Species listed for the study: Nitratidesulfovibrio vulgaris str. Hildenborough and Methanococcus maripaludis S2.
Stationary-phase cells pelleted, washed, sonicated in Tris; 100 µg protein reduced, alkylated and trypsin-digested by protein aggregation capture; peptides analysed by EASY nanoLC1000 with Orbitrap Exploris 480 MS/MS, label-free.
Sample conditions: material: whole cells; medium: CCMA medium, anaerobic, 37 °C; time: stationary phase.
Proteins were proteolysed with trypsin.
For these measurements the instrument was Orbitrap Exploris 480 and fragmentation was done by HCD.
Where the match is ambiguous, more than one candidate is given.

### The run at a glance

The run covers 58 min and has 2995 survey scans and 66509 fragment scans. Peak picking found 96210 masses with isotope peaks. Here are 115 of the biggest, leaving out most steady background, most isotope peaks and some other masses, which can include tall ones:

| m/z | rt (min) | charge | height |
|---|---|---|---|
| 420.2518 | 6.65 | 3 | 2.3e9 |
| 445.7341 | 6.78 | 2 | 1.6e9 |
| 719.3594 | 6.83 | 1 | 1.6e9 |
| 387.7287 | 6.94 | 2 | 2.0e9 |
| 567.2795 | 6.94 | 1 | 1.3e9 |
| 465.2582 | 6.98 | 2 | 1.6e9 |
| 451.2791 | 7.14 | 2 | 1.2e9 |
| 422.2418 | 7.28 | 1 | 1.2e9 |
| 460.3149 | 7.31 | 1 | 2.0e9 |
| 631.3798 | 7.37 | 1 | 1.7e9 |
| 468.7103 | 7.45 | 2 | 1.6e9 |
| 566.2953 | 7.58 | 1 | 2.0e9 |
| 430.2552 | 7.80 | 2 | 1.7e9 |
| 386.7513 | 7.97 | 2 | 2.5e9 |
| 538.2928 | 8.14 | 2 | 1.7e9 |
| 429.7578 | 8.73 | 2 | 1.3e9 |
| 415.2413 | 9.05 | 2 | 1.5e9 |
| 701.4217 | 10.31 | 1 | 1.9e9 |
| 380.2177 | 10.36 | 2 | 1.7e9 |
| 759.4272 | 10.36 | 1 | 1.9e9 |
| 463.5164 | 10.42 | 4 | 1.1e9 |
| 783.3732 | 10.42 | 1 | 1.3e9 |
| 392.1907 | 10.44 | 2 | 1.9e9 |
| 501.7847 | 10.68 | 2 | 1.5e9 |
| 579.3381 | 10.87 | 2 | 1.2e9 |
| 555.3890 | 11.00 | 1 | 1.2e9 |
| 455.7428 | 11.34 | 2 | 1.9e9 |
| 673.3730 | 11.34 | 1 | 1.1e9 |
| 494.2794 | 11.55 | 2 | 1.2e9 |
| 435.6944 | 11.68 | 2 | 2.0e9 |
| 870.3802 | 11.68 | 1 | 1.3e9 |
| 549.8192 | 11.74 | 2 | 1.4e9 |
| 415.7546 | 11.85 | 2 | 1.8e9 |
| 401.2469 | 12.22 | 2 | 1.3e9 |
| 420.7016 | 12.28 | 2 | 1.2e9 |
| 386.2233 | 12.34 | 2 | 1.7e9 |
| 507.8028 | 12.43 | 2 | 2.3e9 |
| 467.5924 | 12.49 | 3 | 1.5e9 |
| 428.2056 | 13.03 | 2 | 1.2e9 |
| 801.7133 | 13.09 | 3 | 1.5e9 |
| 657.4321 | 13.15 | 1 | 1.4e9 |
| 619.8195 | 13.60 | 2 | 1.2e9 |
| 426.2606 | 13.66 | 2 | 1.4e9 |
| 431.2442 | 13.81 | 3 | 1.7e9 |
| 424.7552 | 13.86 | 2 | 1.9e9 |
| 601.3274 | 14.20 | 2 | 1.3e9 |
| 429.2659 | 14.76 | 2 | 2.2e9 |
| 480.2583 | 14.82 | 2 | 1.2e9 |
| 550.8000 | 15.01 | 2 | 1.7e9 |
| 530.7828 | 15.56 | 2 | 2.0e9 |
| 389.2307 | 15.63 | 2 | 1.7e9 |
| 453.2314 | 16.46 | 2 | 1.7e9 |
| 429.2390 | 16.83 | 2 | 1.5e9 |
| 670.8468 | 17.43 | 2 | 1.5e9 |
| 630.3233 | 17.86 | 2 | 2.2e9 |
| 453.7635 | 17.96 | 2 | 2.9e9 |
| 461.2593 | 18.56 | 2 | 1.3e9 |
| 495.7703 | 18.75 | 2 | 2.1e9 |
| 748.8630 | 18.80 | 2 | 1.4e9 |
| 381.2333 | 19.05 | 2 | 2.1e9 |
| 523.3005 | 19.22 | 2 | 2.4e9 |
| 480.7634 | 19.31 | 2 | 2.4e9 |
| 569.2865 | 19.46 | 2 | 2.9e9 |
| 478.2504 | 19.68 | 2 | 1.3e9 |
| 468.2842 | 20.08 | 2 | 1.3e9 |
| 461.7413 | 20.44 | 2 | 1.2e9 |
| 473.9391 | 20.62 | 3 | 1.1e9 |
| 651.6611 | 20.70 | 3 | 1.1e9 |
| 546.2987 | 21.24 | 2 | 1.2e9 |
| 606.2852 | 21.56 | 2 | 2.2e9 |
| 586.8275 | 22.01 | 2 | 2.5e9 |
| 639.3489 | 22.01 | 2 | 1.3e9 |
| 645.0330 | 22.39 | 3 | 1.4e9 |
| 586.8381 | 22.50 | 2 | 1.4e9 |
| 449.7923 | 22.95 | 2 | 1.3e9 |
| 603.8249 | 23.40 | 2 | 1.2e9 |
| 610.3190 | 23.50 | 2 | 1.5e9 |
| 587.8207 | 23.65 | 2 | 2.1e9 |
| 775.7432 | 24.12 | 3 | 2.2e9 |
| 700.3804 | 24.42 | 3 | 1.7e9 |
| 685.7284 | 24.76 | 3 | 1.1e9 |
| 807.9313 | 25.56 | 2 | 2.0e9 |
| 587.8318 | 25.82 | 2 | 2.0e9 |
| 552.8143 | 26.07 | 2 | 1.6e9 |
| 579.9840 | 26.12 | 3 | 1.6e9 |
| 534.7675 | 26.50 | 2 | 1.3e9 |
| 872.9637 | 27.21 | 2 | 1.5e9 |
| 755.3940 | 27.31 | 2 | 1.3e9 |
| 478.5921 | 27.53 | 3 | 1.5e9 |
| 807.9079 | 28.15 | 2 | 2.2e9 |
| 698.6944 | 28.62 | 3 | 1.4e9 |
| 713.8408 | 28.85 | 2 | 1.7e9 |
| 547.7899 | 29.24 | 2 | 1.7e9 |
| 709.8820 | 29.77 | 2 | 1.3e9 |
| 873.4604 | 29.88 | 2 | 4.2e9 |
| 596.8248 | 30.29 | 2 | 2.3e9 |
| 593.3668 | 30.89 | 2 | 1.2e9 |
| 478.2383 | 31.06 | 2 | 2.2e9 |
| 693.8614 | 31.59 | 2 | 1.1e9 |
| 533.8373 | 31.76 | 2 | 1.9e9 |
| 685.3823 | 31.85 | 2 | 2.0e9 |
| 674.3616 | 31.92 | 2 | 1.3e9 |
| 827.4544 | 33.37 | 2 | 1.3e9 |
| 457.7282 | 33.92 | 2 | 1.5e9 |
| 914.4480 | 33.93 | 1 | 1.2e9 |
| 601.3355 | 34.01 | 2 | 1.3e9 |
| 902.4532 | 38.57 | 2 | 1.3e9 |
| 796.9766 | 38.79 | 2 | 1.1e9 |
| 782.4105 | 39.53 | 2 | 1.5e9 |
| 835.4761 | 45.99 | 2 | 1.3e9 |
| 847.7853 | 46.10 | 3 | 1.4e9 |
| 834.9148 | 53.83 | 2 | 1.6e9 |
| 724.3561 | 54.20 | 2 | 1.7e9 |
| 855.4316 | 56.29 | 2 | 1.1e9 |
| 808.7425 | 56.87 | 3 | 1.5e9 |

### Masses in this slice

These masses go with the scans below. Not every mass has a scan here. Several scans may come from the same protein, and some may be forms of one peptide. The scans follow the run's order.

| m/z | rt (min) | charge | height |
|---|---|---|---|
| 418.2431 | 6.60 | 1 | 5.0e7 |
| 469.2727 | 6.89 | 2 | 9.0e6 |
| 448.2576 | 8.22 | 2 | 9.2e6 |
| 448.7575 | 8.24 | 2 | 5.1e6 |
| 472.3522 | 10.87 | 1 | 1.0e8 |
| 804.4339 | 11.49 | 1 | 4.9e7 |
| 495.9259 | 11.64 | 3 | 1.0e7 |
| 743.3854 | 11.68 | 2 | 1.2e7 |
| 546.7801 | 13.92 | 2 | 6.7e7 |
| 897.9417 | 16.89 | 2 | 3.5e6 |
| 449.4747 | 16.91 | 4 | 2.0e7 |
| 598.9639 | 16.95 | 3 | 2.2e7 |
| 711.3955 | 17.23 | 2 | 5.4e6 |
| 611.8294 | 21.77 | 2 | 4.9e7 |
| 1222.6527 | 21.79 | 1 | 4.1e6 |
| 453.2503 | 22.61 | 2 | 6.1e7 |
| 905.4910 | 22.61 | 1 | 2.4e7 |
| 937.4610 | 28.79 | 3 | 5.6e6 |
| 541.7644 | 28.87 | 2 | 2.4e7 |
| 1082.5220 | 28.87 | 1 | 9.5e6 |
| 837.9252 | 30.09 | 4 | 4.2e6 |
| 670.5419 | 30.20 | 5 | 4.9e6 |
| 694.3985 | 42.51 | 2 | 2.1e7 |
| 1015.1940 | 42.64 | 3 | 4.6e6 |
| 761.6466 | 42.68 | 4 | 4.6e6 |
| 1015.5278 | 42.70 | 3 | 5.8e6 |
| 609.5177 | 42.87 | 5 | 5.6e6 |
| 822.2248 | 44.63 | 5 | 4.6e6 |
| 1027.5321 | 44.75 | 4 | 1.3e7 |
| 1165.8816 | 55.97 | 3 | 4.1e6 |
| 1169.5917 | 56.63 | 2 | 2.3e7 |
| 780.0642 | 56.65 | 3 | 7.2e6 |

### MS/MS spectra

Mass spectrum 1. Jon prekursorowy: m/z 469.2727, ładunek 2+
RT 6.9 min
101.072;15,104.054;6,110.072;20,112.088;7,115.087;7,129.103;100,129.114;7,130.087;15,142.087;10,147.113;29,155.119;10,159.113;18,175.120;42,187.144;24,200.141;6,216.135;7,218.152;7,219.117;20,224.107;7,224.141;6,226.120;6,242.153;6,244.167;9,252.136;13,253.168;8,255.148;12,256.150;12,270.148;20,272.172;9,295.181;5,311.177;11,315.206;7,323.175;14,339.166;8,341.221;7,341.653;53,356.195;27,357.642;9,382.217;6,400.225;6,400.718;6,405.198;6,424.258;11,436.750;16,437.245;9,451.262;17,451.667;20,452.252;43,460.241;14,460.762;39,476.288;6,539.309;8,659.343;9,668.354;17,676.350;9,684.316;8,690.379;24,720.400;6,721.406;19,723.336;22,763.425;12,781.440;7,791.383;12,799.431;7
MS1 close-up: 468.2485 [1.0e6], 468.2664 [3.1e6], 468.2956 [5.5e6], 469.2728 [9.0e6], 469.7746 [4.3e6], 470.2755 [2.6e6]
Matched peaks: none made
Peptide candidates: unidentified

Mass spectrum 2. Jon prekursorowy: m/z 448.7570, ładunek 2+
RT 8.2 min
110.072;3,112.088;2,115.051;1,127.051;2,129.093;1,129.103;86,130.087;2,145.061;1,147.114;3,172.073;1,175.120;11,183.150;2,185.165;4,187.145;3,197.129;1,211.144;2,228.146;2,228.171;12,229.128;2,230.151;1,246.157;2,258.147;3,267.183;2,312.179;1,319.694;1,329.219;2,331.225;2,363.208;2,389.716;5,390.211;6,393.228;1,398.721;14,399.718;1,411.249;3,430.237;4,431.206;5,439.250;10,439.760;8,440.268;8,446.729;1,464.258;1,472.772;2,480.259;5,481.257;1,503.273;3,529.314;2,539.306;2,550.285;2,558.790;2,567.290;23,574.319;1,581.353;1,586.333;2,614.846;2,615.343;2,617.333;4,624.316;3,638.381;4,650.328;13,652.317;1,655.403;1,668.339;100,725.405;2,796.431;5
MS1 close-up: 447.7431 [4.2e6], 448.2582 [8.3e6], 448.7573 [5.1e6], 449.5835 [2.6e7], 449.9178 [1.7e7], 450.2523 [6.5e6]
Matched peaks: 668.339 [y(6)]; 567.290 [y(5)]; 398.721 [y(7)^2]; 650.328 [y(6)-18]; 228.171 [b(2)]; 175.120 [y(1)]; 439.250 [p-18^2]; 390.211 [y(7)-17^2]; 796.431 [y(7)]; 480.259 [y(4)]; 389.716 [y(7)-18^2]; 329.219 [b(3)]; 246.157 [y(2)]; 228.146 [y(2)-18]; 112.088 [imm R-17]; 211.144 [b(2)-17]; 229.128 [y(2)-17]; 393.228 [y(3)]; 230.151 [internal KT]
Peptide candidates:
- VKTSSFAR isolated at M+1 (0.99)
Protein: Branched-chain-amino-acid aminotransferase (ilvE, Q725L6, Nitratidesulfovibrio vulgaris)

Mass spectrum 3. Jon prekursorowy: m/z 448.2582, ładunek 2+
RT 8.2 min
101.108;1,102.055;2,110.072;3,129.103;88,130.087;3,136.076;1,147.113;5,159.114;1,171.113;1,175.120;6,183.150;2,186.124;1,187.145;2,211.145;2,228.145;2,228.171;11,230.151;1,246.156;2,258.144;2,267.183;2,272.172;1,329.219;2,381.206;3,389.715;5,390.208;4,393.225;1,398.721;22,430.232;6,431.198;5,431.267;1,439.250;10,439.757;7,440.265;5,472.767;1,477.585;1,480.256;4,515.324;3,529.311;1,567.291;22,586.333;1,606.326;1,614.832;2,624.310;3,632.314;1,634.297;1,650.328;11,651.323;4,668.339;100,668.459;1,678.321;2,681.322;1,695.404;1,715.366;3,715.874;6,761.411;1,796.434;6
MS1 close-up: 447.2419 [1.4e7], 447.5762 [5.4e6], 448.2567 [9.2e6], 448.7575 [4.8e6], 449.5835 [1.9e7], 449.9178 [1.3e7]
Matched peaks: 668.339 [y(6)]; 567.291 [y(5)]; 398.721 [y(7)^2]; 650.328 [y(6)-18]; 228.171 [b(2)]; 439.250 [p-18^2]; 796.434 [y(7)]; 175.120 [y(1)]; 389.715 [y(7)-18^2]; 390.208 [y(7)-17^2]; 480.256 [y(4)]; 246.156 [y(2)]; 329.219 [b(3)]; 211.145 [b(2)-17]; 228.145 [y(2)-18]; 230.151 [internal KT]; 393.225 [y(3)]; 101.108 [imm K]
Peptide candidates:
- VKTSSFAR (0.99)
Protein: Branched-chain-amino-acid aminotransferase (ilvE, Q725L6, Nitratidesulfovibrio vulgaris)

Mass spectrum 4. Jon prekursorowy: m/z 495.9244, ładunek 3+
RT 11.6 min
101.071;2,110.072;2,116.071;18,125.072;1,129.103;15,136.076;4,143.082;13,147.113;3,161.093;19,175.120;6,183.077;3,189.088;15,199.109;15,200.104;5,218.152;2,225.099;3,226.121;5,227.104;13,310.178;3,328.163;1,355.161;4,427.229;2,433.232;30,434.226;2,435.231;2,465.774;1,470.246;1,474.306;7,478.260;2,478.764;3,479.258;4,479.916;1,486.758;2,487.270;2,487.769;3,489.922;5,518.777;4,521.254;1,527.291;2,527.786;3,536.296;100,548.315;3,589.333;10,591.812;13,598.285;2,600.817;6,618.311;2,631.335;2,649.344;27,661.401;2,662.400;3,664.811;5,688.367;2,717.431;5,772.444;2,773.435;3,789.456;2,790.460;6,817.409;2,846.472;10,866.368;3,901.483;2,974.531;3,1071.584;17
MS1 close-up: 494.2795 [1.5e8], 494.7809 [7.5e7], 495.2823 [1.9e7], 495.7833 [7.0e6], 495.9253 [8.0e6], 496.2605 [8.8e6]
Matched peaks: 536.296 [y(9)^2]; 433.232 [y(11)^3]; 649.344 [y(11)^2]; 161.093 [a(2)]; 1071.584 [y(9)]; 199.109 [internal TP]; 189.088 [b(2)]; 227.104 [internal PE]; 591.812 [y(10)-18^2]; 589.333 [y(5)]; 846.472 [y(7)]; 474.306 [y(4)]; 600.817 [y(10)^2]; 175.120 [y(1)]; 717.431 [y(6)]; 489.922 [p-18^3]; 226.121 [internal PQ]; 479.258 [y(8)-17^2]; 355.161 [internal EPQ]; 527.786 [y(9)-17^2]; 487.769 [y(8)^2]; 478.764 [y(8)-18^2]; 974.531 [y(8)]; 527.291 [y(9)-18^2]; 101.071 [imm Q]; 598.285 [internal PQEKD]
Peptide candidates:
- STPEPQEKDSVLR (0.99)
Protein: DUF4139 domain-containing protein (DVU_0631, Q72EE7, Nitratidesulfovibrio vulgaris)

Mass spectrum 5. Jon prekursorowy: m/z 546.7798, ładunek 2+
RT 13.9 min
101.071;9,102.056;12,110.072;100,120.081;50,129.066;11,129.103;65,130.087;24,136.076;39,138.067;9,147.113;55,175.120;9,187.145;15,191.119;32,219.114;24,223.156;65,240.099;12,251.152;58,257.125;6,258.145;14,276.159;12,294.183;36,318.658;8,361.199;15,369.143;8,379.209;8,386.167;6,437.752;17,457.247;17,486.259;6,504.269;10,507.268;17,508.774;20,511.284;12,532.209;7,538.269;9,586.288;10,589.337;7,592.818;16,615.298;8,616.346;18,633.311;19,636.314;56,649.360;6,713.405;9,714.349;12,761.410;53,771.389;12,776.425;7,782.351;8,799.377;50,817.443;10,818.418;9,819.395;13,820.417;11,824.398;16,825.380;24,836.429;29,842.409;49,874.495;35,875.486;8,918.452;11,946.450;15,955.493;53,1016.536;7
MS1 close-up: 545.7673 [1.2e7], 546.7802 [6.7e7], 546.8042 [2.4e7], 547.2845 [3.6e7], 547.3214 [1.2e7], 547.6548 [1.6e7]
Matched peaks: 110.072 [imm H]; 223.156 [a(2)]; 129.103 [y(1)-18]; 251.152 [b(2)]; 636.314 [b(5)]; 147.113 [y(1)]; 955.493 [y(7)]; 120.081 [imm F]; 799.377 [b(6)]; 842.409 [y(6)]; 136.076 [imm Y]; 294.183 [y(2)]; 130.087 [y(1)-17]; 825.380 [y(6)-17]; 457.247 [y(3)]; 507.268 [b(4)]; 824.398 [y(6)-18]; 946.450 [b(7)]; 361.199 [b(3)-18]; 102.056 [imm E]; 714.349 [y(5)]; 918.452 [a(7)]; 586.288 [y(4)]; 538.269 [p-17^2]; 101.071 [imm Q]; 782.351 [b(6)-17]; 379.209 [b(3)]; 318.658 [b(5)^2]; 386.167 [internal QQE]; 257.125 [internal QQ]
Peptide candidates:
- HLQQEYFK (0.99)
Protein: Branched-chain-amino-acid aminotransferase (ilvE, Q725L6, Nitratidesulfovibrio vulgaris)

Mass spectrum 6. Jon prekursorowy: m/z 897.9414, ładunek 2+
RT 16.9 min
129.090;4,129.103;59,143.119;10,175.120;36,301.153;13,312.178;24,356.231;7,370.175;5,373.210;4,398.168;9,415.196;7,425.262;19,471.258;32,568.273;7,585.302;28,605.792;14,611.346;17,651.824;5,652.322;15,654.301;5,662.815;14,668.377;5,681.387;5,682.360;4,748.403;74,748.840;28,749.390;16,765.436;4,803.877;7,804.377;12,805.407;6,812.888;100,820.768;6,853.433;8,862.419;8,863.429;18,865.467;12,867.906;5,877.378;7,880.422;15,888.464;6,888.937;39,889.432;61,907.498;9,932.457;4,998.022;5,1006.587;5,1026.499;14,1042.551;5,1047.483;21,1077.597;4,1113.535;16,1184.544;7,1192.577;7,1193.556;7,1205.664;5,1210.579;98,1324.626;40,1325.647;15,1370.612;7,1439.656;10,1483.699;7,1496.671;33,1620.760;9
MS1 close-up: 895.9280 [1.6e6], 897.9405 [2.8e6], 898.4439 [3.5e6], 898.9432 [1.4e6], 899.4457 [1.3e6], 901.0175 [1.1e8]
Matched peaks: 812.888 [y(13)^2]; 1210.579 [y(9)]; 748.403 [y(5)]; 889.432 [p-17^2]; 1324.626 [y(10)]; 888.937 [p-18^2]; 175.120 [y(1)]; 1496.671 [y(12)]; 471.258 [b(5)]; 585.302 [b(6)]; 748.840 [y(12)^2]; 312.178 [y(2)]; 1047.483 [b(10)]; 425.262 [y(3)]; 863.429 [y(6)]; 611.346 [y(4)]; 1113.535 [y(8)]; 1026.499 [y(7)]; 605.792 [y(9)^2]; 662.815 [y(10)^2]; 301.153 [internal KGD]; 804.377 [y(13)-17^2]; 143.119 [a(2)]; 1439.656 [y(11)]; 1620.760 [b(14)]; 862.419 [y(14)^2]; 568.273 [b(6)-17]; 356.231 [b(4)]; 1370.612 [b(12)]; 803.877 [y(13)-18^2]; 1184.544 [b(11)]; 415.196 [internal KGDN]; 1192.577 [y(9)-18]; 1483.699 [b(13)]; 1193.556 [y(9)-17]; 654.301 [y(10)-17^2]; 932.457 [b(9)]; 682.360 [b(7)]
Peptide candidates:
- AVKGDNPSYDHWLHR (0.99)
Protein: Branched-chain-amino-acid aminotransferase (ilvE, Q725L6, Nitratidesulfovibrio vulgaris)

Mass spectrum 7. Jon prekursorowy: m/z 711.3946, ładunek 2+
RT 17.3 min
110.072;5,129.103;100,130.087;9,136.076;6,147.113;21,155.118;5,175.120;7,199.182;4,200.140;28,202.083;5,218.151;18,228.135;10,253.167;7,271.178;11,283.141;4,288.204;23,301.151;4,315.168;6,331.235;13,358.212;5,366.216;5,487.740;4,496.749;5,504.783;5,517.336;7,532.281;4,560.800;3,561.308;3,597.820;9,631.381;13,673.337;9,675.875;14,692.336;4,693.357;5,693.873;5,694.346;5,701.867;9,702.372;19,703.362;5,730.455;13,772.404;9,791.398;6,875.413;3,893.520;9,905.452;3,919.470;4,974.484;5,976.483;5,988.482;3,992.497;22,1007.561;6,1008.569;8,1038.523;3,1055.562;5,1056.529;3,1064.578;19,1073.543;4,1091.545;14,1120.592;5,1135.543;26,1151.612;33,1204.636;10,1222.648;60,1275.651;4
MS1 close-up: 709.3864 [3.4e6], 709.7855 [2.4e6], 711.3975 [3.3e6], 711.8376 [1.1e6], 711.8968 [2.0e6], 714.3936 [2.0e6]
Matched peaks: 129.103 [y(1)-18]; 1222.648 [y(12)]; 1151.612 [y(11)]; 200.140 [b(2)]; 147.113 [y(1)]; 1064.578 [y(10)]; 218.151 [y(2)]; 675.875 [y(13)^2]; 1091.545 [b(11)]; 631.381 [y(6)]; 730.455 [y(7)]; 331.235 [y(3)]; 271.178 [b(3)]; 1204.636 [b(12)]; 893.520 [y(8)]; 130.087 [y(1)-17]; 253.167 [b(3)-18]; 517.336 [y(5)]; 1007.561 [y(9)]; 136.076 [imm Y]; 974.484 [b(10)-18]; 202.083 [internal NS]; 496.749 [b(10)^2]; 358.212 [b(4)]; 692.336 [b(7)]; 487.740 [b(10)-18^2]; 1073.543 [b(11)-18]; 301.151 [internal VNS]; 283.141 [internal VNS-18]; 905.452 [b(9)]
Peptide candidates:
- AKASGNYVNSVLAK (0.99)
Protein: Branched-chain-amino-acid aminotransferase (ilvE, Q725L6, Nitratidesulfovibrio vulgaris)

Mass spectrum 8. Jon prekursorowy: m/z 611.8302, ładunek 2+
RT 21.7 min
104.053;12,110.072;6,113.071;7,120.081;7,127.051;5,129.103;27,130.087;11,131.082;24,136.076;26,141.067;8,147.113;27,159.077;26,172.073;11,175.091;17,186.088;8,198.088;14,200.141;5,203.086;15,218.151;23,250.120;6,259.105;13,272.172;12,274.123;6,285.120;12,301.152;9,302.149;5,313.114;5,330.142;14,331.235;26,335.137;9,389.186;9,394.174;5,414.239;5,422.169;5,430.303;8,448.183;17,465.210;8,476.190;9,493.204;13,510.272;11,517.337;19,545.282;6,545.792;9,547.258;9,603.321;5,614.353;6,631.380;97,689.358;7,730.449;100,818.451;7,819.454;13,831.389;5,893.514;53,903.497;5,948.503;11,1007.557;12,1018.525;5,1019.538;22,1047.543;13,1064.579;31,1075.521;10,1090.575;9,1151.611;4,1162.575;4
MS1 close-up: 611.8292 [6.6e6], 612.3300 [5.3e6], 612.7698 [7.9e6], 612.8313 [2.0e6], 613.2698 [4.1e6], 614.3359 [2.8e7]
Compared with scan 7, the neutral mass is about 199.13 Da lighter. Shared peaks include that scan's y(3), y(5), y(6), y(7), y(8), y(9), y(10) and y(11). Shifted by that mass: that scan's b(7) to 493.204 (b(5) here).
Matched peaks: 730.449 [y(7)]; 631.380 [y(6)]; 893.514 [y(8)]; 1064.579 [y(10)]; 129.103 [y(1)-18]; 147.113 [y(1)]; 331.235 [y(3)]; 136.076 [imm Y]; 159.077 [b(2)]; 131.082 [a(2)]; 218.151 [y(2)]; 517.337 [y(5)]; 198.088 [b(3)-18]; 330.142 [b(4)]; 1047.543 [y(10)-17]; 259.105 [internal SGN]; 493.204 [b(5)]; 1007.557 [y(9)]; 130.087 [y(1)-17]; 172.073 [internal GN]; 301.152 [internal VNS]; 335.137 [internal GNY]; 430.303 [y(4)]; 465.210 [a(5)]; 141.067 [b(2)-18]; 614.353 [y(6)-17]; 422.169 [internal SGNY]; 414.239 [internal NSVL]; 302.149 [a(4)]; 313.114 [b(4)-17]; 200.141 [y(2)-18]; 1151.611 [y(11)]
Peptide candidates:
- ASGNYVNSVLAK (0.99)
Protein: Branched-chain-amino-acid aminotransferase (ilvE, Q725L6, Nitratidesulfovibrio vulgaris)

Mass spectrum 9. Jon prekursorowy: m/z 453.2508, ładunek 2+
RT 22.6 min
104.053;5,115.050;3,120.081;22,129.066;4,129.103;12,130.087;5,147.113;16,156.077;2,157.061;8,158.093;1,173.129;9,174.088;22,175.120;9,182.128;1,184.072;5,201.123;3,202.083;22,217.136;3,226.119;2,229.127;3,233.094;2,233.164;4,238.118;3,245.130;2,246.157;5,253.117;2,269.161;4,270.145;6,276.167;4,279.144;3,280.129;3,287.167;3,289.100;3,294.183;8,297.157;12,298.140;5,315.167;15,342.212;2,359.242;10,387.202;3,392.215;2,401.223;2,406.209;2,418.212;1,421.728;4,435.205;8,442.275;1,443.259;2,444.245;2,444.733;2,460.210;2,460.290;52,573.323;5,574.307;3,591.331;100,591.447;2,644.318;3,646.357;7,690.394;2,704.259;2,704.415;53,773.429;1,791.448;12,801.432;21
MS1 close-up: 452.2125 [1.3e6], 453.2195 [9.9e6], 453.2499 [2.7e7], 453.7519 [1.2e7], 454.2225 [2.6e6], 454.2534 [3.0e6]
Matched peaks: 591.331 [y(5)]; 704.415 [y(6)]; 460.290 [y(4)]; 174.088 [a(2)]; 202.083 [b(2)]; 315.167 [b(3)]; 297.157 [b(3)-18]; 791.448 [y(7)]; 359.242 [y(3)]; 175.120 [y(1)]; 173.129 [internal SL-28]; 298.140 [b(3)-17]; 104.053 [imm M]; 184.072 [b(2)-18]; 246.157 [y(2)]; 573.323 [y(5)-18]; 201.123 [internal SL]; 574.307 [y(5)-17]; 443.259 [y(4)-17]; 342.212 [y(3)-17]; 233.094 [internal MT]; 444.245 [p-18^2]; 444.733 [p-17^2]; 442.275 [y(4)-18]; 158.093 [y(1)-17]
Peptide candidates:
- NSLMTLAR (0.99)
Protein: Branched-chain-amino-acid aminotransferase (ilvE, Q725L6, Nitratidesulfovibrio vulgaris)

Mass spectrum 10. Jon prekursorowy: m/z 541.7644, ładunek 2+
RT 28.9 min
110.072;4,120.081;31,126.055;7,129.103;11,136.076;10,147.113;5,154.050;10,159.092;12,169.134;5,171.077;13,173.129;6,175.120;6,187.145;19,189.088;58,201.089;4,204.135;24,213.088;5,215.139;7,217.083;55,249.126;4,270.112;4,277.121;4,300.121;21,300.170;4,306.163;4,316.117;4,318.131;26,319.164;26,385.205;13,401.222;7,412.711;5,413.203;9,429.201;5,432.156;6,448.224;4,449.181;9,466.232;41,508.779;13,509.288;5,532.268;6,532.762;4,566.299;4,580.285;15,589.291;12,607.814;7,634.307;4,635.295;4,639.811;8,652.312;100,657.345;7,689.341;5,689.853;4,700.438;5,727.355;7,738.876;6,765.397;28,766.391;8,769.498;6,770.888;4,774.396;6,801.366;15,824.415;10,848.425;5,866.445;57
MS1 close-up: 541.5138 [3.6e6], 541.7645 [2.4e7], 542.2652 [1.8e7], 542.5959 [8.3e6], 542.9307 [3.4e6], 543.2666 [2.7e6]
Matched peaks: 652.312 [y(5)]; 189.088 [a(2)]; 866.445 [y(7)]; 217.083 [b(2)]; 466.232 [y(4)]; 120.081 [imm F]; 765.397 [y(6)]; 319.164 [y(3)]; 318.131 [b(3)]; 204.135 [y(2)]; 300.121 [b(3)-18]; 187.145 [internal TI-28]; 159.092 [imm W]; 129.103 [y(1)-18]; 449.181 [internal WFD]; 413.203 [b(4)-18]; 401.222 [internal TIW]; 215.139 [internal TI]; 147.113 [y(1)]; 532.762 [p-18^2]; 300.170 [internal IW]; 448.224 [y(4)-18]; 634.307 [y(5)-18]
Peptide candidates:
- SETIWFDGK (0.99)
Protein: Branched-chain-amino-acid aminotransferase (ilvE, Q725L6, Nitratidesulfovibrio vulgaris)
Further peaks fit a co-eluting peptide: RGGGGFGPDPFGGFSGR (3+, m/z 542.26): 175.120 [y(1)]; 532.268 [b(6)]; 580.285 [y(6)]; 589.291 [b(7)]; 727.355 [y(7)]; 801.366 [b(9)]

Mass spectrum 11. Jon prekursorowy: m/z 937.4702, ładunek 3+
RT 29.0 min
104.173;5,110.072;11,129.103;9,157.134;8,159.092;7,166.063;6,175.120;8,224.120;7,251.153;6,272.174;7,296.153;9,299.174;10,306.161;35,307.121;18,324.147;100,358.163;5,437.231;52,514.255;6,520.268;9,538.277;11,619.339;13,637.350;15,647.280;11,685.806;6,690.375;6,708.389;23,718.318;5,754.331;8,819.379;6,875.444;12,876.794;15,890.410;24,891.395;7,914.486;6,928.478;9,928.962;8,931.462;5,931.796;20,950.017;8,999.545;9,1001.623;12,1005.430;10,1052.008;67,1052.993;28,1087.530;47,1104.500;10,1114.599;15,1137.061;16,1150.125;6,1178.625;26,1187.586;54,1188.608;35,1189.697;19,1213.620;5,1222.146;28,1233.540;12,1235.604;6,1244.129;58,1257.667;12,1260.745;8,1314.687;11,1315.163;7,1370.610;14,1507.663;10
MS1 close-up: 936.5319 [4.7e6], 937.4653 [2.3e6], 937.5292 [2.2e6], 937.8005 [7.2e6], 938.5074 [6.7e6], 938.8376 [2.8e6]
Matched peaks: 324.147 [b(2)]; 1052.008 [y(20)^2]; 1244.129 [y(24)^2]; 1187.586 [y(23)^2]; 437.231 [b(3)]; 1087.530 [y(21)^2]; 306.161 [y(2)]; 890.410 [y(8)]; 708.389 [b(6)]; 931.796 [p-17^3]; 1137.061 [y(22)^2]; 637.350 [b(5)]; 1370.610 [y(12)]; 619.339 [b(5)-18]; 1233.540 [y(11)]; 875.444 [y(25)^3]; 110.072 [imm H]; 538.277 [b(4)]; 647.280 [y(5)]; 1104.500 [y(10)]; 1507.663 [y(13)]; 1005.430 [y(9)]; 520.268 [b(4)-18]; 296.153 [a(2)]; 175.120 [y(1)]; 754.331 [y(13)^2]; 159.092 [imm W]; 690.375 [b(6)-18]; 251.153 [internal HI]; 819.379 [y(7)]; 685.806 [y(12)^2]; 1235.604 [y(24)-17^2]; 718.318 [y(6)]; 931.462 [p-18^3]
Peptide candidates:
- WHITVAPGAVSAIHHEVDATAPEDMR (0.99)
Protein: DUF4139 domain-containing protein (DVU_0631, Q72EE7, Nitratidesulfovibrio vulgaris)

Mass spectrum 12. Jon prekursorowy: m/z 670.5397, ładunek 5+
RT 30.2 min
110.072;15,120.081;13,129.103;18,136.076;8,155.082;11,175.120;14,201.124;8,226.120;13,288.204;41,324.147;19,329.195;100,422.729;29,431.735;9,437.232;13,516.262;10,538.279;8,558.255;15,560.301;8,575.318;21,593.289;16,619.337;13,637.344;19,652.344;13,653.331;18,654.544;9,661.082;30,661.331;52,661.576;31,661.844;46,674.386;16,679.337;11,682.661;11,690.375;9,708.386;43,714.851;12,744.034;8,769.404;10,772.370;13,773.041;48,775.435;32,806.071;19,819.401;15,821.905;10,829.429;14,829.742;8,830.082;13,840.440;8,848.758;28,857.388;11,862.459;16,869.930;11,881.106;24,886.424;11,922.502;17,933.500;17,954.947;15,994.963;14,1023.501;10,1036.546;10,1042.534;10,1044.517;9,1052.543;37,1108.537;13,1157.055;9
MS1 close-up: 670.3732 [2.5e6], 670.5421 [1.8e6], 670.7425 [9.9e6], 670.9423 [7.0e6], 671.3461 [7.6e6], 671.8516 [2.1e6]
Against scan 11, this peptide measures about 538.27 Da heavier. Shared peaks include scan 11's b(2), b(3), b(4), b(5), b(6) and y(1). Moved by the same mass, divided by the ion's charge: that scan's y(12)^2 to 954.947 (y(17)^2 here).
Matched peaks: 329.195 [y(3)]; 773.041 [y(21)^3]; 708.386 [b(6)]; 422.729 [y(7)^2]; 848.758 [y(24)^3]; 881.106 [y(25)^3]; 324.147 [b(2)]; 637.344 [b(5)]; 806.071 [y(22)^3]; 933.500 [b(9)]; 593.289 [y(10)^2]; 862.459 [b(8)]; 954.947 [y(17)^2]; 110.072 [imm H]; 175.120 [y(1)]; 830.082 [y(23)^3 13C]; 772.370 [y(14)^2]; 619.337 [b(5)-18]; 437.232 [b(3)]; 226.120 [internal APG]; 714.851 [y(13)^2]; 886.424 [y(16)^2]; 679.337 [y(12)^2]; 682.661 [y(18)^3]; 155.082 [internal PG]; 821.905 [y(15)^2]; 516.262 [internal DMRL]; 431.735 [b(8)^2]; 690.375 [b(6)-18]; 538.279 [b(4)]; 560.301 [b(11)^2]; 744.034 [y(20)^3]; 829.742 [y(23)^3]; 201.124 [internal TV]
Peptide candidates:
- WHITVAPGAVSAIHHEVDATAPEDMRLDPGR (0.98)
Protein: DUF4139 domain-containing protein (DVU_0631, Q72EE7, Nitratidesulfovibrio vulgaris)
Further peaks fit a co-eluting peptide: FGTNFTVSIEAR (2+, m/z 671.35): 575.318 [y(5)]; 674.386 [y(6)]; 775.435 [y(7)]; 922.502 [y(8)]; 1036.546 [y(9)]

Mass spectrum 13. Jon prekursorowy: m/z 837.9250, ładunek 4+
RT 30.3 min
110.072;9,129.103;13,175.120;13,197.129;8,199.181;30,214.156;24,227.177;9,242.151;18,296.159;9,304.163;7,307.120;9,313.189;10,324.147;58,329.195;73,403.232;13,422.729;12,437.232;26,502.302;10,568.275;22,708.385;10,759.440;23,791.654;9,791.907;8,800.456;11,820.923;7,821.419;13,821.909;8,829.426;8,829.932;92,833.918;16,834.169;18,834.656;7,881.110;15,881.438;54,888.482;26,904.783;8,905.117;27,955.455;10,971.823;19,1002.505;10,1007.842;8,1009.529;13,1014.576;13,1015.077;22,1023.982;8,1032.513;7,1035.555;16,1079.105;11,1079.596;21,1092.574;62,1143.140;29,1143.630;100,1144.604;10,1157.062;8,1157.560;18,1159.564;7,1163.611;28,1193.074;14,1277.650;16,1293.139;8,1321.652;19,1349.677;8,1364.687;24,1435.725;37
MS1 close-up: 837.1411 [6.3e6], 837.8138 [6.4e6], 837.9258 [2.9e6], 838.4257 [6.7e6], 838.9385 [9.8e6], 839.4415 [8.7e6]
Same neutral mass as scan 12, at another charge and at about the same time. Recurring here: that scan's b(2), b(3), b(6), y(1), y(3), y(7)^2 and y(25)^3.
Matched peaks: 329.195 [y(3)]; 324.147 [b(2)]; 437.232 [b(3)]; 881.110 [y(25)^3]; 175.120 [y(1)]; 422.729 [y(7)^2]; 708.385 [b(6)]; 110.072 [imm H]; 904.783 [y(26)^3]
Peptide candidates:
- WHITVAPGAVSAIHHEVDATAPEDMRLDPGR (0.90)
Protein: DUF4139 domain-containing protein (DVU_0631, Q72EE7, Nitratidesulfovibrio vulgaris)

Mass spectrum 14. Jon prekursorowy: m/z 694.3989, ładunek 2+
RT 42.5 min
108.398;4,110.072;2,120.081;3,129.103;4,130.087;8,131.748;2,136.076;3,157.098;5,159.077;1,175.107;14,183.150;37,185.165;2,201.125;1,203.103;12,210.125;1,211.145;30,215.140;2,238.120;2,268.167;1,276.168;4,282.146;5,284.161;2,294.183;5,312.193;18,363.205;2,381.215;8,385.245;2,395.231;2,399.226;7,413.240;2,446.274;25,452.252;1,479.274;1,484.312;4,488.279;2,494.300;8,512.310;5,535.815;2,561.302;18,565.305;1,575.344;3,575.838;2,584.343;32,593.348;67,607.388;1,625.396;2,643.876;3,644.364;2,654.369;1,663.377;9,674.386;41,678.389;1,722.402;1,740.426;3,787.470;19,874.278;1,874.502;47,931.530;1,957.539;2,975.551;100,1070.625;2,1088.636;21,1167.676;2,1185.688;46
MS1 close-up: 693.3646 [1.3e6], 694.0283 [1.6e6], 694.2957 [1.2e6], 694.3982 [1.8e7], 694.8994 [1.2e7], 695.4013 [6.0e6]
Matched peaks: 975.551 [y(9)]; 593.348 [y(11)^2]; 874.502 [y(8)]; 1185.688 [y(11)]; 674.386 [y(6)]; 183.150 [internal PL-28]; 584.343 [y(11)-18^2]; 211.145 [internal PL]; 446.274 [y(4)]; 1088.636 [y(10)]; 787.470 [y(7)]; 561.302 [y(5)]; 312.193 [internal TPL]; 175.107 [a(2)]; 203.103 [b(2)]; 399.226 [internal PLTS]; 282.146 [b(3)-18]; 294.183 [internal TPL-18]; 512.310 [internal PLTSI]; 276.168 [y(2)]; 643.876 [y(12)^2]; 957.539 [y(9)-18]; 625.396 [internal PLTSIL]; 535.815 [y(10)-18^2]; 413.240 [b(4)]; 385.245 [a(4)]; 1167.676 [y(11)-18]; 215.140 [internal LT]; 1070.625 [y(10)-18]; 395.231 [b(4)-18]; 488.279 [y(9)^2]; 201.125 [internal SI]; 479.274 [y(9)-18^2]
Peptide candidates:
- TTPLTSILDGITR (0.99)
Protein: Branched-chain-amino-acid aminotransferase (ilvE, Q725L6, Nitratidesulfovibrio vulgaris)

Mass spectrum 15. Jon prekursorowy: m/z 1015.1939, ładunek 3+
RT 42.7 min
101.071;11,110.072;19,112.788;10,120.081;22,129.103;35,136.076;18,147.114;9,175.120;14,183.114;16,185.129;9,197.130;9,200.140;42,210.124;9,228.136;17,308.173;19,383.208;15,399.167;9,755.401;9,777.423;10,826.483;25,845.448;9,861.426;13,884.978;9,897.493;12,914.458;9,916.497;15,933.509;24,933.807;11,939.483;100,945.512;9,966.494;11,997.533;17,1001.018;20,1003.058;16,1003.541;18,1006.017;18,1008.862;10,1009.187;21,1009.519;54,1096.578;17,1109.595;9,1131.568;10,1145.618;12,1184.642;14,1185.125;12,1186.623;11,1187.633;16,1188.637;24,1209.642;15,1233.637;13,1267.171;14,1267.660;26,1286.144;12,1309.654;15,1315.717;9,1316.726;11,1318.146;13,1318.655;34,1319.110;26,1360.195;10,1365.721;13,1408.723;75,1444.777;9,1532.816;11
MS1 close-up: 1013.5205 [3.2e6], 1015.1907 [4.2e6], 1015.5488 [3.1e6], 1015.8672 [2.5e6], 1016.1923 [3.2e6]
Matched peaks: 939.483 [y(25)^3]; 1408.723 [y(25)^2]; 1009.519 [p-17^3]; 200.140 [a(2)]; 933.509 [y(9)]; 120.081 [imm F]; 1009.187 [p-18^3]; 110.072 [imm H]; 136.076 [imm Y]; 228.136 [b(2)]; 1096.578 [y(10)]; 1003.058 [y(18)^2]; 916.497 [y(9)-17]; 1209.642 [y(22)^2]; 383.208 [internal VPW]; 175.120 [y(1)]; 1267.171 [y(23)^2]; 1233.637 [y(11)]; 101.071 [a(1)]; 1360.195 [y(24)^2]; 777.423 [y(7)]; 1109.595 [y(20)^2]; 399.167 [internal PWD]; 210.124 [b(2)-18]; 884.978 [y(16)^2]
Peptide candidates:
- QVPWDEANVHVLTHALHYGVGVFEGIR (0.90)
Protein: Branched-chain-amino-acid aminotransferase (ilvE, Q725L6, Nitratidesulfovibrio vulgaris)

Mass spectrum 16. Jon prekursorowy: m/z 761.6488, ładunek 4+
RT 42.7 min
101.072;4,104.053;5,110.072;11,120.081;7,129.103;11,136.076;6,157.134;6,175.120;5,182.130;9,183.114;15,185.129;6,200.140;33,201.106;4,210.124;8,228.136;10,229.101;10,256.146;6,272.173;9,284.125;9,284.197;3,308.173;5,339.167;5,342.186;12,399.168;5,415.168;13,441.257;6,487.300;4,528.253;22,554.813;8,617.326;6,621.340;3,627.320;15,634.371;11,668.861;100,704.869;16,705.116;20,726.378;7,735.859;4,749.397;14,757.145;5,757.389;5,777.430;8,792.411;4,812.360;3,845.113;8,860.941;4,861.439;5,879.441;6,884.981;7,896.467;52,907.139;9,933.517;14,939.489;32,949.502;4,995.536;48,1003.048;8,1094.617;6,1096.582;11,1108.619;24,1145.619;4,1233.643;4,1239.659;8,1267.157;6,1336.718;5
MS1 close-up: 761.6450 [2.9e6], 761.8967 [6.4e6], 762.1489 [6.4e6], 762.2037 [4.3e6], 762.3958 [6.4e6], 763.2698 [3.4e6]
The same neutral mass as scan 15, in a different charge state and at about the same time. The peaks in common include scan 15's y(7), y(9), y(10), y(11), y(16)^2, y(18)^2, y(23)^2 and y(25)^3.
Matched peaks: 200.140 [a(2)]; 939.489 [y(25)^3]; 705.116 [y(25)^4 13C]; 704.869 [y(25)^4]; 933.517 [y(9)]; 110.072 [imm H]; 1096.582 [y(10)]; 228.136 [b(2)]; 907.139 [y(24)^3]; 1003.048 [y(18)^2]; 210.124 [b(2)-18]; 845.113 [y(23)^3]; 777.430 [y(7)]; 884.981 [y(16)^2]; 120.081 [imm F]; 136.076 [imm Y]; 617.326 [y(11)^2]; 1267.157 [y(23)^2]; 757.389 [p-17^4]; 399.168 [internal PWD]; 175.120 [y(1)]; 757.145 [p-18^4]; 1233.643 [y(11)]; 101.072 [a(1)]; 621.340 [y(5)]
Peptide candidates:
- QVPWDEANVHVLTHALHYGVGVFEGIR (0.90)
Protein: Branched-chain-amino-acid aminotransferase (ilvE, Q725L6, Nitratidesulfovibrio vulgaris)

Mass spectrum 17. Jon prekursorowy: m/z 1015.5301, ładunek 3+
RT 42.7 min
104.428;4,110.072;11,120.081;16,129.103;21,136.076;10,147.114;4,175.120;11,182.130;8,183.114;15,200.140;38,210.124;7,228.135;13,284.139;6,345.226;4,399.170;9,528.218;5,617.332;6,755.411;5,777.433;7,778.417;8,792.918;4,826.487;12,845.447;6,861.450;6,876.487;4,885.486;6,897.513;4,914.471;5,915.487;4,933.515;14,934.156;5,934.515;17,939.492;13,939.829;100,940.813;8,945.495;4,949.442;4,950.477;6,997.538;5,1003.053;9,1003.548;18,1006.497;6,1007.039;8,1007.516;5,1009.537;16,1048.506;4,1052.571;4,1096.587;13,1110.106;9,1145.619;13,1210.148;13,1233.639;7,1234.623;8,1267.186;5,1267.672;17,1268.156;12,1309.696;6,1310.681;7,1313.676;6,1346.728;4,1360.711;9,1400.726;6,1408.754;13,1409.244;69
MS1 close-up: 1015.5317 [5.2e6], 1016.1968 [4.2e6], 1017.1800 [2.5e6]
Relative to scan 16, the neutral mass is about 1.00 Da heavier. The peaks in common include that scan's b(2), y(1), y(7), y(9), y(10), y(11), y(11)^2 and y(18)^2. Moved by the same mass, divided by the ion's charge: scan 16's y(23)^2 to 1267.672.
Matched peaks: 1409.244 [y(25)^2]; 200.140 [a(2)]; 1003.548 [y(18)^2 13C]; 1267.672 [y(23)^2]; 934.515 [y(17)^2]; 1009.537 [p-18^3]; 120.081 [imm F]; 933.515 [y(9)]; 228.135 [b(2)]; 1096.587 [y(10)]; 1210.148 [y(22)^2]; 1145.619 [y(21)^2]; 110.072 [imm H]; 175.120 [y(1)]; 136.076 [imm Y]; 1110.106 [y(20)^2]; 1360.711 [y(24)^2]; 1003.053 [y(18)^2]; 399.170 [internal PWD]; 1233.639 [y(11)]; 210.124 [b(2)-18]; 777.433 [y(7)]; 1400.726 [y(13)-17]; 617.332 [y(11)^2]; 1052.571 [y(19)^2]; 915.487 [y(9)-18]; 876.487 [y(8)]; 345.226 [y(3)]; 1346.728 [y(12)]
Peptide candidates:
- QVPWDEAN[Deamidated]VHVLTHALHYGVGVFEGIR (0.90)
Protein: Branched-chain-amino-acid aminotransferase (ilvE, Q725L6, Nitratidesulfovibrio vulgaris)

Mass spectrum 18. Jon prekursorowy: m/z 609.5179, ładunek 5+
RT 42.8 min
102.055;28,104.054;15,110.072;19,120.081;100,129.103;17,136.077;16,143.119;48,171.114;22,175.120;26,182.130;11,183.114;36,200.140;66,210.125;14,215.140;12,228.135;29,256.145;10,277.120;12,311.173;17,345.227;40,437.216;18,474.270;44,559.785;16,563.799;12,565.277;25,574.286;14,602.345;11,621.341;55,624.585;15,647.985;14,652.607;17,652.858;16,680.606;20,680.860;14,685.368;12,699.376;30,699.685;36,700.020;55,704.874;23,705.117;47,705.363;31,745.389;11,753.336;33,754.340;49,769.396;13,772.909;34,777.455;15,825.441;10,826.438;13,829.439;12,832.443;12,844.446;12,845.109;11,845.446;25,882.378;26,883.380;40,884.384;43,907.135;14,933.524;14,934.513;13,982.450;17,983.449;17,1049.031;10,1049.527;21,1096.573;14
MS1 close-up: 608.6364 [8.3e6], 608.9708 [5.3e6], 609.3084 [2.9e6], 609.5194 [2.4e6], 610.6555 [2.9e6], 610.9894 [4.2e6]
Same neutral mass as scan 15, at another charge and at about the same time. Shared peaks include scan 15's b(2), y(1), y(9) and y(10).
Matched peaks: 120.081 [imm F]; 200.140 [a(2)]; 621.341 [y(5)]; 474.270 [y(4)]; 345.227 [y(3)]; 228.135 [b(2)]; 102.055 [imm E]; 175.120 [y(1)]; 845.446 [y(23)^3 13C]; 110.072 [imm H]; 311.173 [y(5)^2]; 136.077 [imm Y]; 933.524 [y(9)]; 1096.573 [y(10)]; 907.135 [y(24)^3]; 210.125 [b(2)-18]; 934.513 [y(17)^2]; 769.396 [y(14)-17^2]; 745.389 [b(13)^2]; 845.109 [y(23)^3]
Peptide candidates:
- QVPWDEANVHVLTHALHYGVGVFEGIR (0.90)
Protein: Branched-chain-amino-acid aminotransferase (ilvE, Q725L6, Nitratidesulfovibrio vulgaris)
Further peaks fit a co-eluting peptide: GLETTLEVVEGMQFDR (3+, m/z 608.64): 171.114 [b(2)]; 437.216 [y(3)]; 565.277 [y(4)]; 753.336 [y(6)]; 882.378 [y(7)]

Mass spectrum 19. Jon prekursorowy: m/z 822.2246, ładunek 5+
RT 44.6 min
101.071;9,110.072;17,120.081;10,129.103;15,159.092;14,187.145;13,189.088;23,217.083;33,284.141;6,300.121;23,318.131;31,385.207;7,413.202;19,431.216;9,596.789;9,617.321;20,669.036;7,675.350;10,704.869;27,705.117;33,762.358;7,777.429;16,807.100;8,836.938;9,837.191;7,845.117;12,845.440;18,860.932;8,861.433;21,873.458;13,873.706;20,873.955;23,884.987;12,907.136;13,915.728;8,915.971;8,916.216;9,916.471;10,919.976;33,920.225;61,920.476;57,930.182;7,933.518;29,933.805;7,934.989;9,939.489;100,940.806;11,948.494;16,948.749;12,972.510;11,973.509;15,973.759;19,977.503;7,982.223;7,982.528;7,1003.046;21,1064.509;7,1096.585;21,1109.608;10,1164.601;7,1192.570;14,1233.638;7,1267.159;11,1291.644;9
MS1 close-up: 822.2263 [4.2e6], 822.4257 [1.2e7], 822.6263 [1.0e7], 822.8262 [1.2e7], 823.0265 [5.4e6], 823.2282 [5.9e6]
Compared with scan 16, the neutral mass is about 1063.52 Da heavier. Recurring here: scan 16's y(11), y(11)^2, y(16)^2, y(18)^2, y(23)^2, y(23)^3, y(24)^3 and y(25)^3. Moved by the same mass: that scan's b(2) to 1291.644 (b(11) here).
Matched peaks: 939.489 [y(25)^3]; 217.083 [b(2)]; 318.131 [b(3)]; 933.518 [y(9)]; 300.121 [b(3)-18]; 189.088 [a(2)]; 1003.046 [y(18)^2]; 1096.585 [y(10)]; 617.321 [y(11)^2]; 413.202 [b(4)-18]; 110.072 [imm H]; 777.429 [y(7)]; 159.092 [imm W]; 1192.570 [b(10)]; 907.136 [y(24)^3]; 845.117 [y(23)^3]; 884.987 [y(16)^2]; 972.510 [y(26)^3]; 1267.159 [y(23)^2]; 120.081 [imm F]; 1109.608 [y(20)^2]; 431.216 [b(4)]; 101.071 [imm Q]; 596.789 [b(10)^2]; 1291.644 [b(11)]; 1233.638 [y(11)]; 1064.509 [b(9)]; 669.036 [y(18)^3]; 284.141 [internal PW]
Peptide candidates:
- SETIWFDGKQVPWDEANVHVLTHALHYGVGVFEGIR (0.90)
Protein: Branched-chain-amino-acid aminotransferase (ilvE, Q725L6, Nitratidesulfovibrio vulgaris)

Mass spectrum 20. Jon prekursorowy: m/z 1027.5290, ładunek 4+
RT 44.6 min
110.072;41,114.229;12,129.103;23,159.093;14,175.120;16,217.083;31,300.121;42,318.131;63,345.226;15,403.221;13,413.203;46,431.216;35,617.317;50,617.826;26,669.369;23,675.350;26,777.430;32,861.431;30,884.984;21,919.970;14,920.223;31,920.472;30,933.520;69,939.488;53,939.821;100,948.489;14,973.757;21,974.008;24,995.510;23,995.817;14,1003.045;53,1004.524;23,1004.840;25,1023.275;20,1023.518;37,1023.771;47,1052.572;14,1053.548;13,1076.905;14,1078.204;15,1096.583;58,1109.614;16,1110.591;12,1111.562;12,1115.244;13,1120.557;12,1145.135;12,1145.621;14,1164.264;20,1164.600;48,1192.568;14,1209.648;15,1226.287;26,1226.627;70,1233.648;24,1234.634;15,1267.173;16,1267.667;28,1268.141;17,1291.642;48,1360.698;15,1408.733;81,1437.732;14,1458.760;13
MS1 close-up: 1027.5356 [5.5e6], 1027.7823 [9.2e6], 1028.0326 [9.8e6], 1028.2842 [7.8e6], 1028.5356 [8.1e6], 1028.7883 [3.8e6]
Same neutral mass as scan 19, in a different charge state and at about the same time. The peaks in common include scan 19's y(10), y(11), y(11)^2, y(16)^2, y(18)^2, y(20)^2, y(23)^2 and y(25)^3.
Matched peaks: 939.821 [y(25)^3 13C]; 1408.733 [y(25)^2]; 1226.627 [y(32)^3 13C]; 933.520 [y(9)]; 318.131 [b(3)]; 1096.583 [y(10)]; 939.488 [y(25)^3]; 1003.045 [y(18)^2]; 617.317 [y(11)^2]; 1291.642 [b(11)]; 1164.600 [y(31)^3 13C]; 1023.771 [p-17^4 13C2]; 413.203 [b(4)-18]; 300.121 [b(3)-18]; 110.072 [imm H]; 1023.518 [p-17^4 13C]; 431.216 [b(4)]; 777.430 [y(7)]; 217.083 [b(2)]; 1267.667 [y(23)^2 13C]; 1226.287 [y(32)^3]; 1233.648 [y(11)]; 884.984 [y(16)^2]; 1023.275 [p-17^4]; 1164.264 [y(31)^3]; 1268.141 [b(22)-18^2]; 175.120 [y(1)]; 1267.173 [y(23)^2]; 1109.614 [y(20)^2]; 1209.648 [y(22)^2]; 345.226 [y(3)]; 1192.568 [b(10)]; 1052.572 [y(19)^2]; 1076.905 [y(29)^3]; 1437.732 [b(25)^2]; 159.093 [imm W]; 403.221 [a(4)]; 1115.244 [y(30)^3]; 1145.135 [y(21)^2]
Peptide candidates:
- SETIWFDGKQVPWDEANVHVLTHALHYGVGVFEGIR (0.99)
Protein: Branched-chain-amino-acid aminotransferase (ilvE, Q725L6, Nitratidesulfovibrio vulgaris)

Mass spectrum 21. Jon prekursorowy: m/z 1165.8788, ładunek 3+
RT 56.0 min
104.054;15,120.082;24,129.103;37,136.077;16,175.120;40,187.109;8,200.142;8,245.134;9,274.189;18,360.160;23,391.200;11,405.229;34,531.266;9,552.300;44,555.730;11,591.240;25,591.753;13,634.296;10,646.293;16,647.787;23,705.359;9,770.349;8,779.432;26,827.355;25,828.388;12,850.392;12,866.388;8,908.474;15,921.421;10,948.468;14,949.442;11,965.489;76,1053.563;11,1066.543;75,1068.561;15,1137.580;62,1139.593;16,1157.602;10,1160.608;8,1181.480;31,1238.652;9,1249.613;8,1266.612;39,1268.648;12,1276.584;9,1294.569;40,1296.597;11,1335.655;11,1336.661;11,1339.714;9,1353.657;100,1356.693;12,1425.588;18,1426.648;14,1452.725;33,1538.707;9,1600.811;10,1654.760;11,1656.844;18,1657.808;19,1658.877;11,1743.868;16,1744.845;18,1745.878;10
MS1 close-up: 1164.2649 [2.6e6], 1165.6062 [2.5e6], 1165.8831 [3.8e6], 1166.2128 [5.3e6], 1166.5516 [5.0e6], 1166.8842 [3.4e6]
Matched peaks: 1353.657 [y(12)]; 965.489 [y(8)]; 1066.543 [y(9)]; 1137.580 [y(10)]; 552.300 [y(4)]; 1294.569 [b(12)]; 175.120 [y(1)]; 1266.612 [y(11)]; 405.229 [y(3)]; 1452.725 [y(13)]; 1181.480 [b(11)]; 779.432 [y(6)]; 827.355 [b(15)^2]; 591.240 [b(11)^2]; 120.082 [imm F]; 647.787 [b(12)^2]; 360.160 [internal MLD]; 274.189 [y(2)]; 1425.588 [b(13)]; 1656.844 [y(15)]; 646.293 [b(6)]; 1743.868 [y(16)]; 136.077 [imm Y]; 908.474 [y(7)]; 104.054 [imm M]; 948.468 [y(8)-17]; 391.200 [internal VSGF]; 1336.661 [y(12)-18 13C]; 555.730 [b(10)^2]; 1335.655 [y(12)-18]; 245.134 [internal LM]; 1538.707 [b(14)]; 531.266 [b(5)]; 1276.584 [b(12)-18]; 866.388 [b(8)]; 187.109 [internal VS]; 200.142 [internal AK]; 1249.613 [y(11)-17]
Peptide candidates:
- MEAKADGYDEALMLDVSGFVSEATGENIFMVR (0.99)
Protein: Branched-chain-amino-acid aminotransferase (ilvE, Q725L6, Nitratidesulfovibrio vulgaris)

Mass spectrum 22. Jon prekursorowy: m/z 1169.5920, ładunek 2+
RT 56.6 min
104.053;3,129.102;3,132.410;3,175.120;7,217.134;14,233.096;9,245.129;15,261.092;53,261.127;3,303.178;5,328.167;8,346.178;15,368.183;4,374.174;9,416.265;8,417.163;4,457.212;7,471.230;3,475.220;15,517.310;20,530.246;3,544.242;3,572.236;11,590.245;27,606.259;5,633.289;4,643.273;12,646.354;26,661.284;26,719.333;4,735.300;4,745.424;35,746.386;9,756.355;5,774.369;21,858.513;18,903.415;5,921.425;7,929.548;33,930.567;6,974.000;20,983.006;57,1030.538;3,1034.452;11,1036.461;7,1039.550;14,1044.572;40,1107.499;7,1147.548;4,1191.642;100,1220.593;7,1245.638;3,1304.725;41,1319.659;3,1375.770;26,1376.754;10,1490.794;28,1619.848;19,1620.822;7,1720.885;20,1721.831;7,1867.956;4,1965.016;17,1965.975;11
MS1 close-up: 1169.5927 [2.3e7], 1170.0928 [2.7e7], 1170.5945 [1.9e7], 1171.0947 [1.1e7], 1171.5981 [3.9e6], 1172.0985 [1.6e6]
Matched peaks: 1191.642 [y(10)]; 983.006 [y(17)^2]; 261.092 [b(2)]; 1304.725 [y(11)]; 1044.572 [y(9)]; 745.424 [y(6)]; 929.548 [y(8)]; 1490.794 [y(13)]; 590.245 [internal PFTED]; 1375.770 [y(12)]; 661.284 [internal PFTEDA]; 646.354 [y(5)]; 974.000 [y(17)-18^2]; 517.310 [y(4)]; 1720.885 [y(15)]; 1619.848 [y(14)]; 858.513 [y(7)]; 1965.016 [y(17)]; 475.220 [internal PFTE]; 346.178 [a(3)]; 245.129 [internal PF]; 1039.550 [y(18)^2]; 217.134 [internal PF-28]; 1034.452 [b(9)]; 233.096 [a(2)]; 374.174 [b(3)]; 416.265 [y(3)]; 175.120 [y(1)]; 303.178 [y(2)]; 417.163 [internal TEDA]; 1867.956 [y(16)]; 1147.548 [b(10)]; 471.230 [b(4)]; 1030.538 [y(18)-18^2]; 104.053 [imm M]
Peptide candidates:
- MEIPFTEDAIFDAIVETLQR (0.99)
Protein: Branched-chain-amino-acid aminotransferase (ilvE, Q725L6, Nitratidesulfovibrio vulgaris)

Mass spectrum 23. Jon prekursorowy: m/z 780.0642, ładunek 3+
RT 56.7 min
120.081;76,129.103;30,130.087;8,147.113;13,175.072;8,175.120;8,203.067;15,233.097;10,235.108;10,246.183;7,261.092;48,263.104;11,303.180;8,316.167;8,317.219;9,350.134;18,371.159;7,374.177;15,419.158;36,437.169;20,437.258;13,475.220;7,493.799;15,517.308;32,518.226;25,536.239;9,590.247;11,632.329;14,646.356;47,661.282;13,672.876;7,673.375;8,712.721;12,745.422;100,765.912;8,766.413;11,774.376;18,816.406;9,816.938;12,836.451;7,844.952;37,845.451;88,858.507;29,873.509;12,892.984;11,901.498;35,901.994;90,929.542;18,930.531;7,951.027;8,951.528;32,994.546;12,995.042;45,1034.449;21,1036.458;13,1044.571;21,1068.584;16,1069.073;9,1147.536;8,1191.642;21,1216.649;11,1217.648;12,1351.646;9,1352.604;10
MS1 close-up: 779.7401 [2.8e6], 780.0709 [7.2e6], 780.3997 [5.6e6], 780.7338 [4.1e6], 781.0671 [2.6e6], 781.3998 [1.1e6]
Same neutral mass as scan 22, in a different charge state and at about the same time. The peaks in common include that scan's y(2), y(4), y(5), y(6), y(7), y(8), y(9) and y(10).
Matched peaks: 745.422 [y(6)]; 120.081 [imm F]; 261.092 [b(2)]; 646.356 [y(5)]; 517.308 [y(4)]; 858.507 [y(7)]; 1044.571 [y(9)]; 1034.449 [b(9)]; 1191.642 [y(10)]; 774.376 [p-17^3]; 929.542 [y(8)]; 374.177 [b(3)]; 661.282 [internal PFTEDA]; 590.247 [internal PFTED]; 233.097 [a(2)]; 303.180 [y(2)]; 1147.536 [b(10)]; 175.120 [y(1)]; 475.220 [internal PFTE]
Peptide candidates:
- MEIPFTEDAIFDAIVETLQR (0.99)
Protein: Branched-chain-amino-acid aminotransferase (ilvE, Q725L6, Nitratidesulfovibrio vulgaris)
Further peaks fit a co-eluting peptide: SDFSVIGTWKDDIKIDAEAVK (3+, m/z 779.74): 147.113 [y(1)]; 203.067 [b(2)]; 246.183 [y(2)]; 317.219 [y(3)]; 350.134 [b(3)]; 437.169 [b(4)]; 536.239 [b(5)]; 632.329 [y(6)]; 873.509 [y(8)]; 1216.649 [y(11)]

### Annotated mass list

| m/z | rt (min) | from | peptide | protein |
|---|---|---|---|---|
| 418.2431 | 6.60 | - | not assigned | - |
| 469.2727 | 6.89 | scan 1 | not assigned | - |
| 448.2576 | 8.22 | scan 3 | VKTSSFAR | ilvE |
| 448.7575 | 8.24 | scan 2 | VKTSSFAR isolated at M+1 | ilvE |
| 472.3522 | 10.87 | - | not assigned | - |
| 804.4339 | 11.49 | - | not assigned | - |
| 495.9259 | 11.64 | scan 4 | STPEPQEKDSVLR | DUF4139 domain-containing protein (Q72EE7) |
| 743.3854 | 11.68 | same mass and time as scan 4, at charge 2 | STPEPQEKDSVLR | DUF4139 domain-containing protein (Q72EE7) |
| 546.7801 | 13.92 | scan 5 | HLQQEYFK | ilvE |
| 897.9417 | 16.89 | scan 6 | AVKGDNPSYDHWLHR | ilvE |
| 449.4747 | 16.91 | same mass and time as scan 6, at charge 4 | AVKGDNPSYDHWLHR | ilvE |
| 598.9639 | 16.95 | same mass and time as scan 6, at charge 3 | AVKGDNPSYDHWLHR | ilvE |
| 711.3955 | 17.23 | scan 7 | AKASGNYVNSVLAK | ilvE |
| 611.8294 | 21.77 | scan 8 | ASGNYVNSVLAK | ilvE |
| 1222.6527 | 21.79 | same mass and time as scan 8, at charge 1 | ASGNYVNSVLAK | ilvE |
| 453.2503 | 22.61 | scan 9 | NSLMTLAR | ilvE |
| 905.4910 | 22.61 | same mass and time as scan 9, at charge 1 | NSLMTLAR | ilvE |
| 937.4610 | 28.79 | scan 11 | WHITVAPGAVSAIHHEVDATAPEDMR | DUF4139 domain-containing protein (Q72EE7) |
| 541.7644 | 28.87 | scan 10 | SETIWFDGK | ilvE |
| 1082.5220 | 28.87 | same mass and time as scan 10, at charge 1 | SETIWFDGK | ilvE |
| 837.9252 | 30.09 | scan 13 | WHITVAPGAVSAIHHEVDATAPEDMRLDPGR | DUF4139 domain-containing protein (Q72EE7) |
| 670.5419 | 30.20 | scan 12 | WHITVAPGAVSAIHHEVDATAPEDMRLDPGR | DUF4139 domain-containing protein (Q72EE7) |
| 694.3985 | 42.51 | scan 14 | TTPLTSILDGITR | ilvE |
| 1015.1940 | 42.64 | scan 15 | QVPWDEANVHVLTHALHYGVGVFEGIR | ilvE |
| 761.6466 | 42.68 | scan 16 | QVPWDEANVHVLTHALHYGVGVFEGIR | ilvE |
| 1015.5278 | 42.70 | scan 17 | QVPWDEAN[Deamidated]VHVLTHALHYGVGVFEGIR | ilvE |
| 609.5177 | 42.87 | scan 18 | QVPWDEANVHVLTHALHYGVGVFEGIR | ilvE |
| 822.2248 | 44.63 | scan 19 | SETIWFDGKQVPWDEANVHVLTHALHYGVGVFEGIR | ilvE |
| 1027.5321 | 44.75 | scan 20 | SETIWFDGKQVPWDEANVHVLTHALHYGVGVFEGIR | ilvE |
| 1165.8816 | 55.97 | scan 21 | MEAKADGYDEALMLDVSGFVSEATGENIFMVR | ilvE |
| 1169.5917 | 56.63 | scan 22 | MEIPFTEDAIFDAIVETLQR | ilvE |
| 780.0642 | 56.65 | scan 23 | MEIPFTEDAIFDAIVETLQR | ilvE |

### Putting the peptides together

- Scans 2, 3, 5, 6, 7, 8, 9, 10, 14, 15, 16, 17, 18, 19, 20, 21, 22 and 23: 12 peptides of Branched-chain-amino-acid aminotransferase (ilvE, Q725L6, Nitratidesulfovibrio vulgaris). These scans cover residues 7-42, 72-91, 143-150, 160-205, 211-231 and 284-306 of its 309 residues.
- Scans 4, 11, 12 and 13: 3 peptides of DUF4139 domain-containing protein (DVU_0631, Q72EE7, Nitratidesulfovibrio vulgaris). These scans cover residues 478-521 of its 521 residues.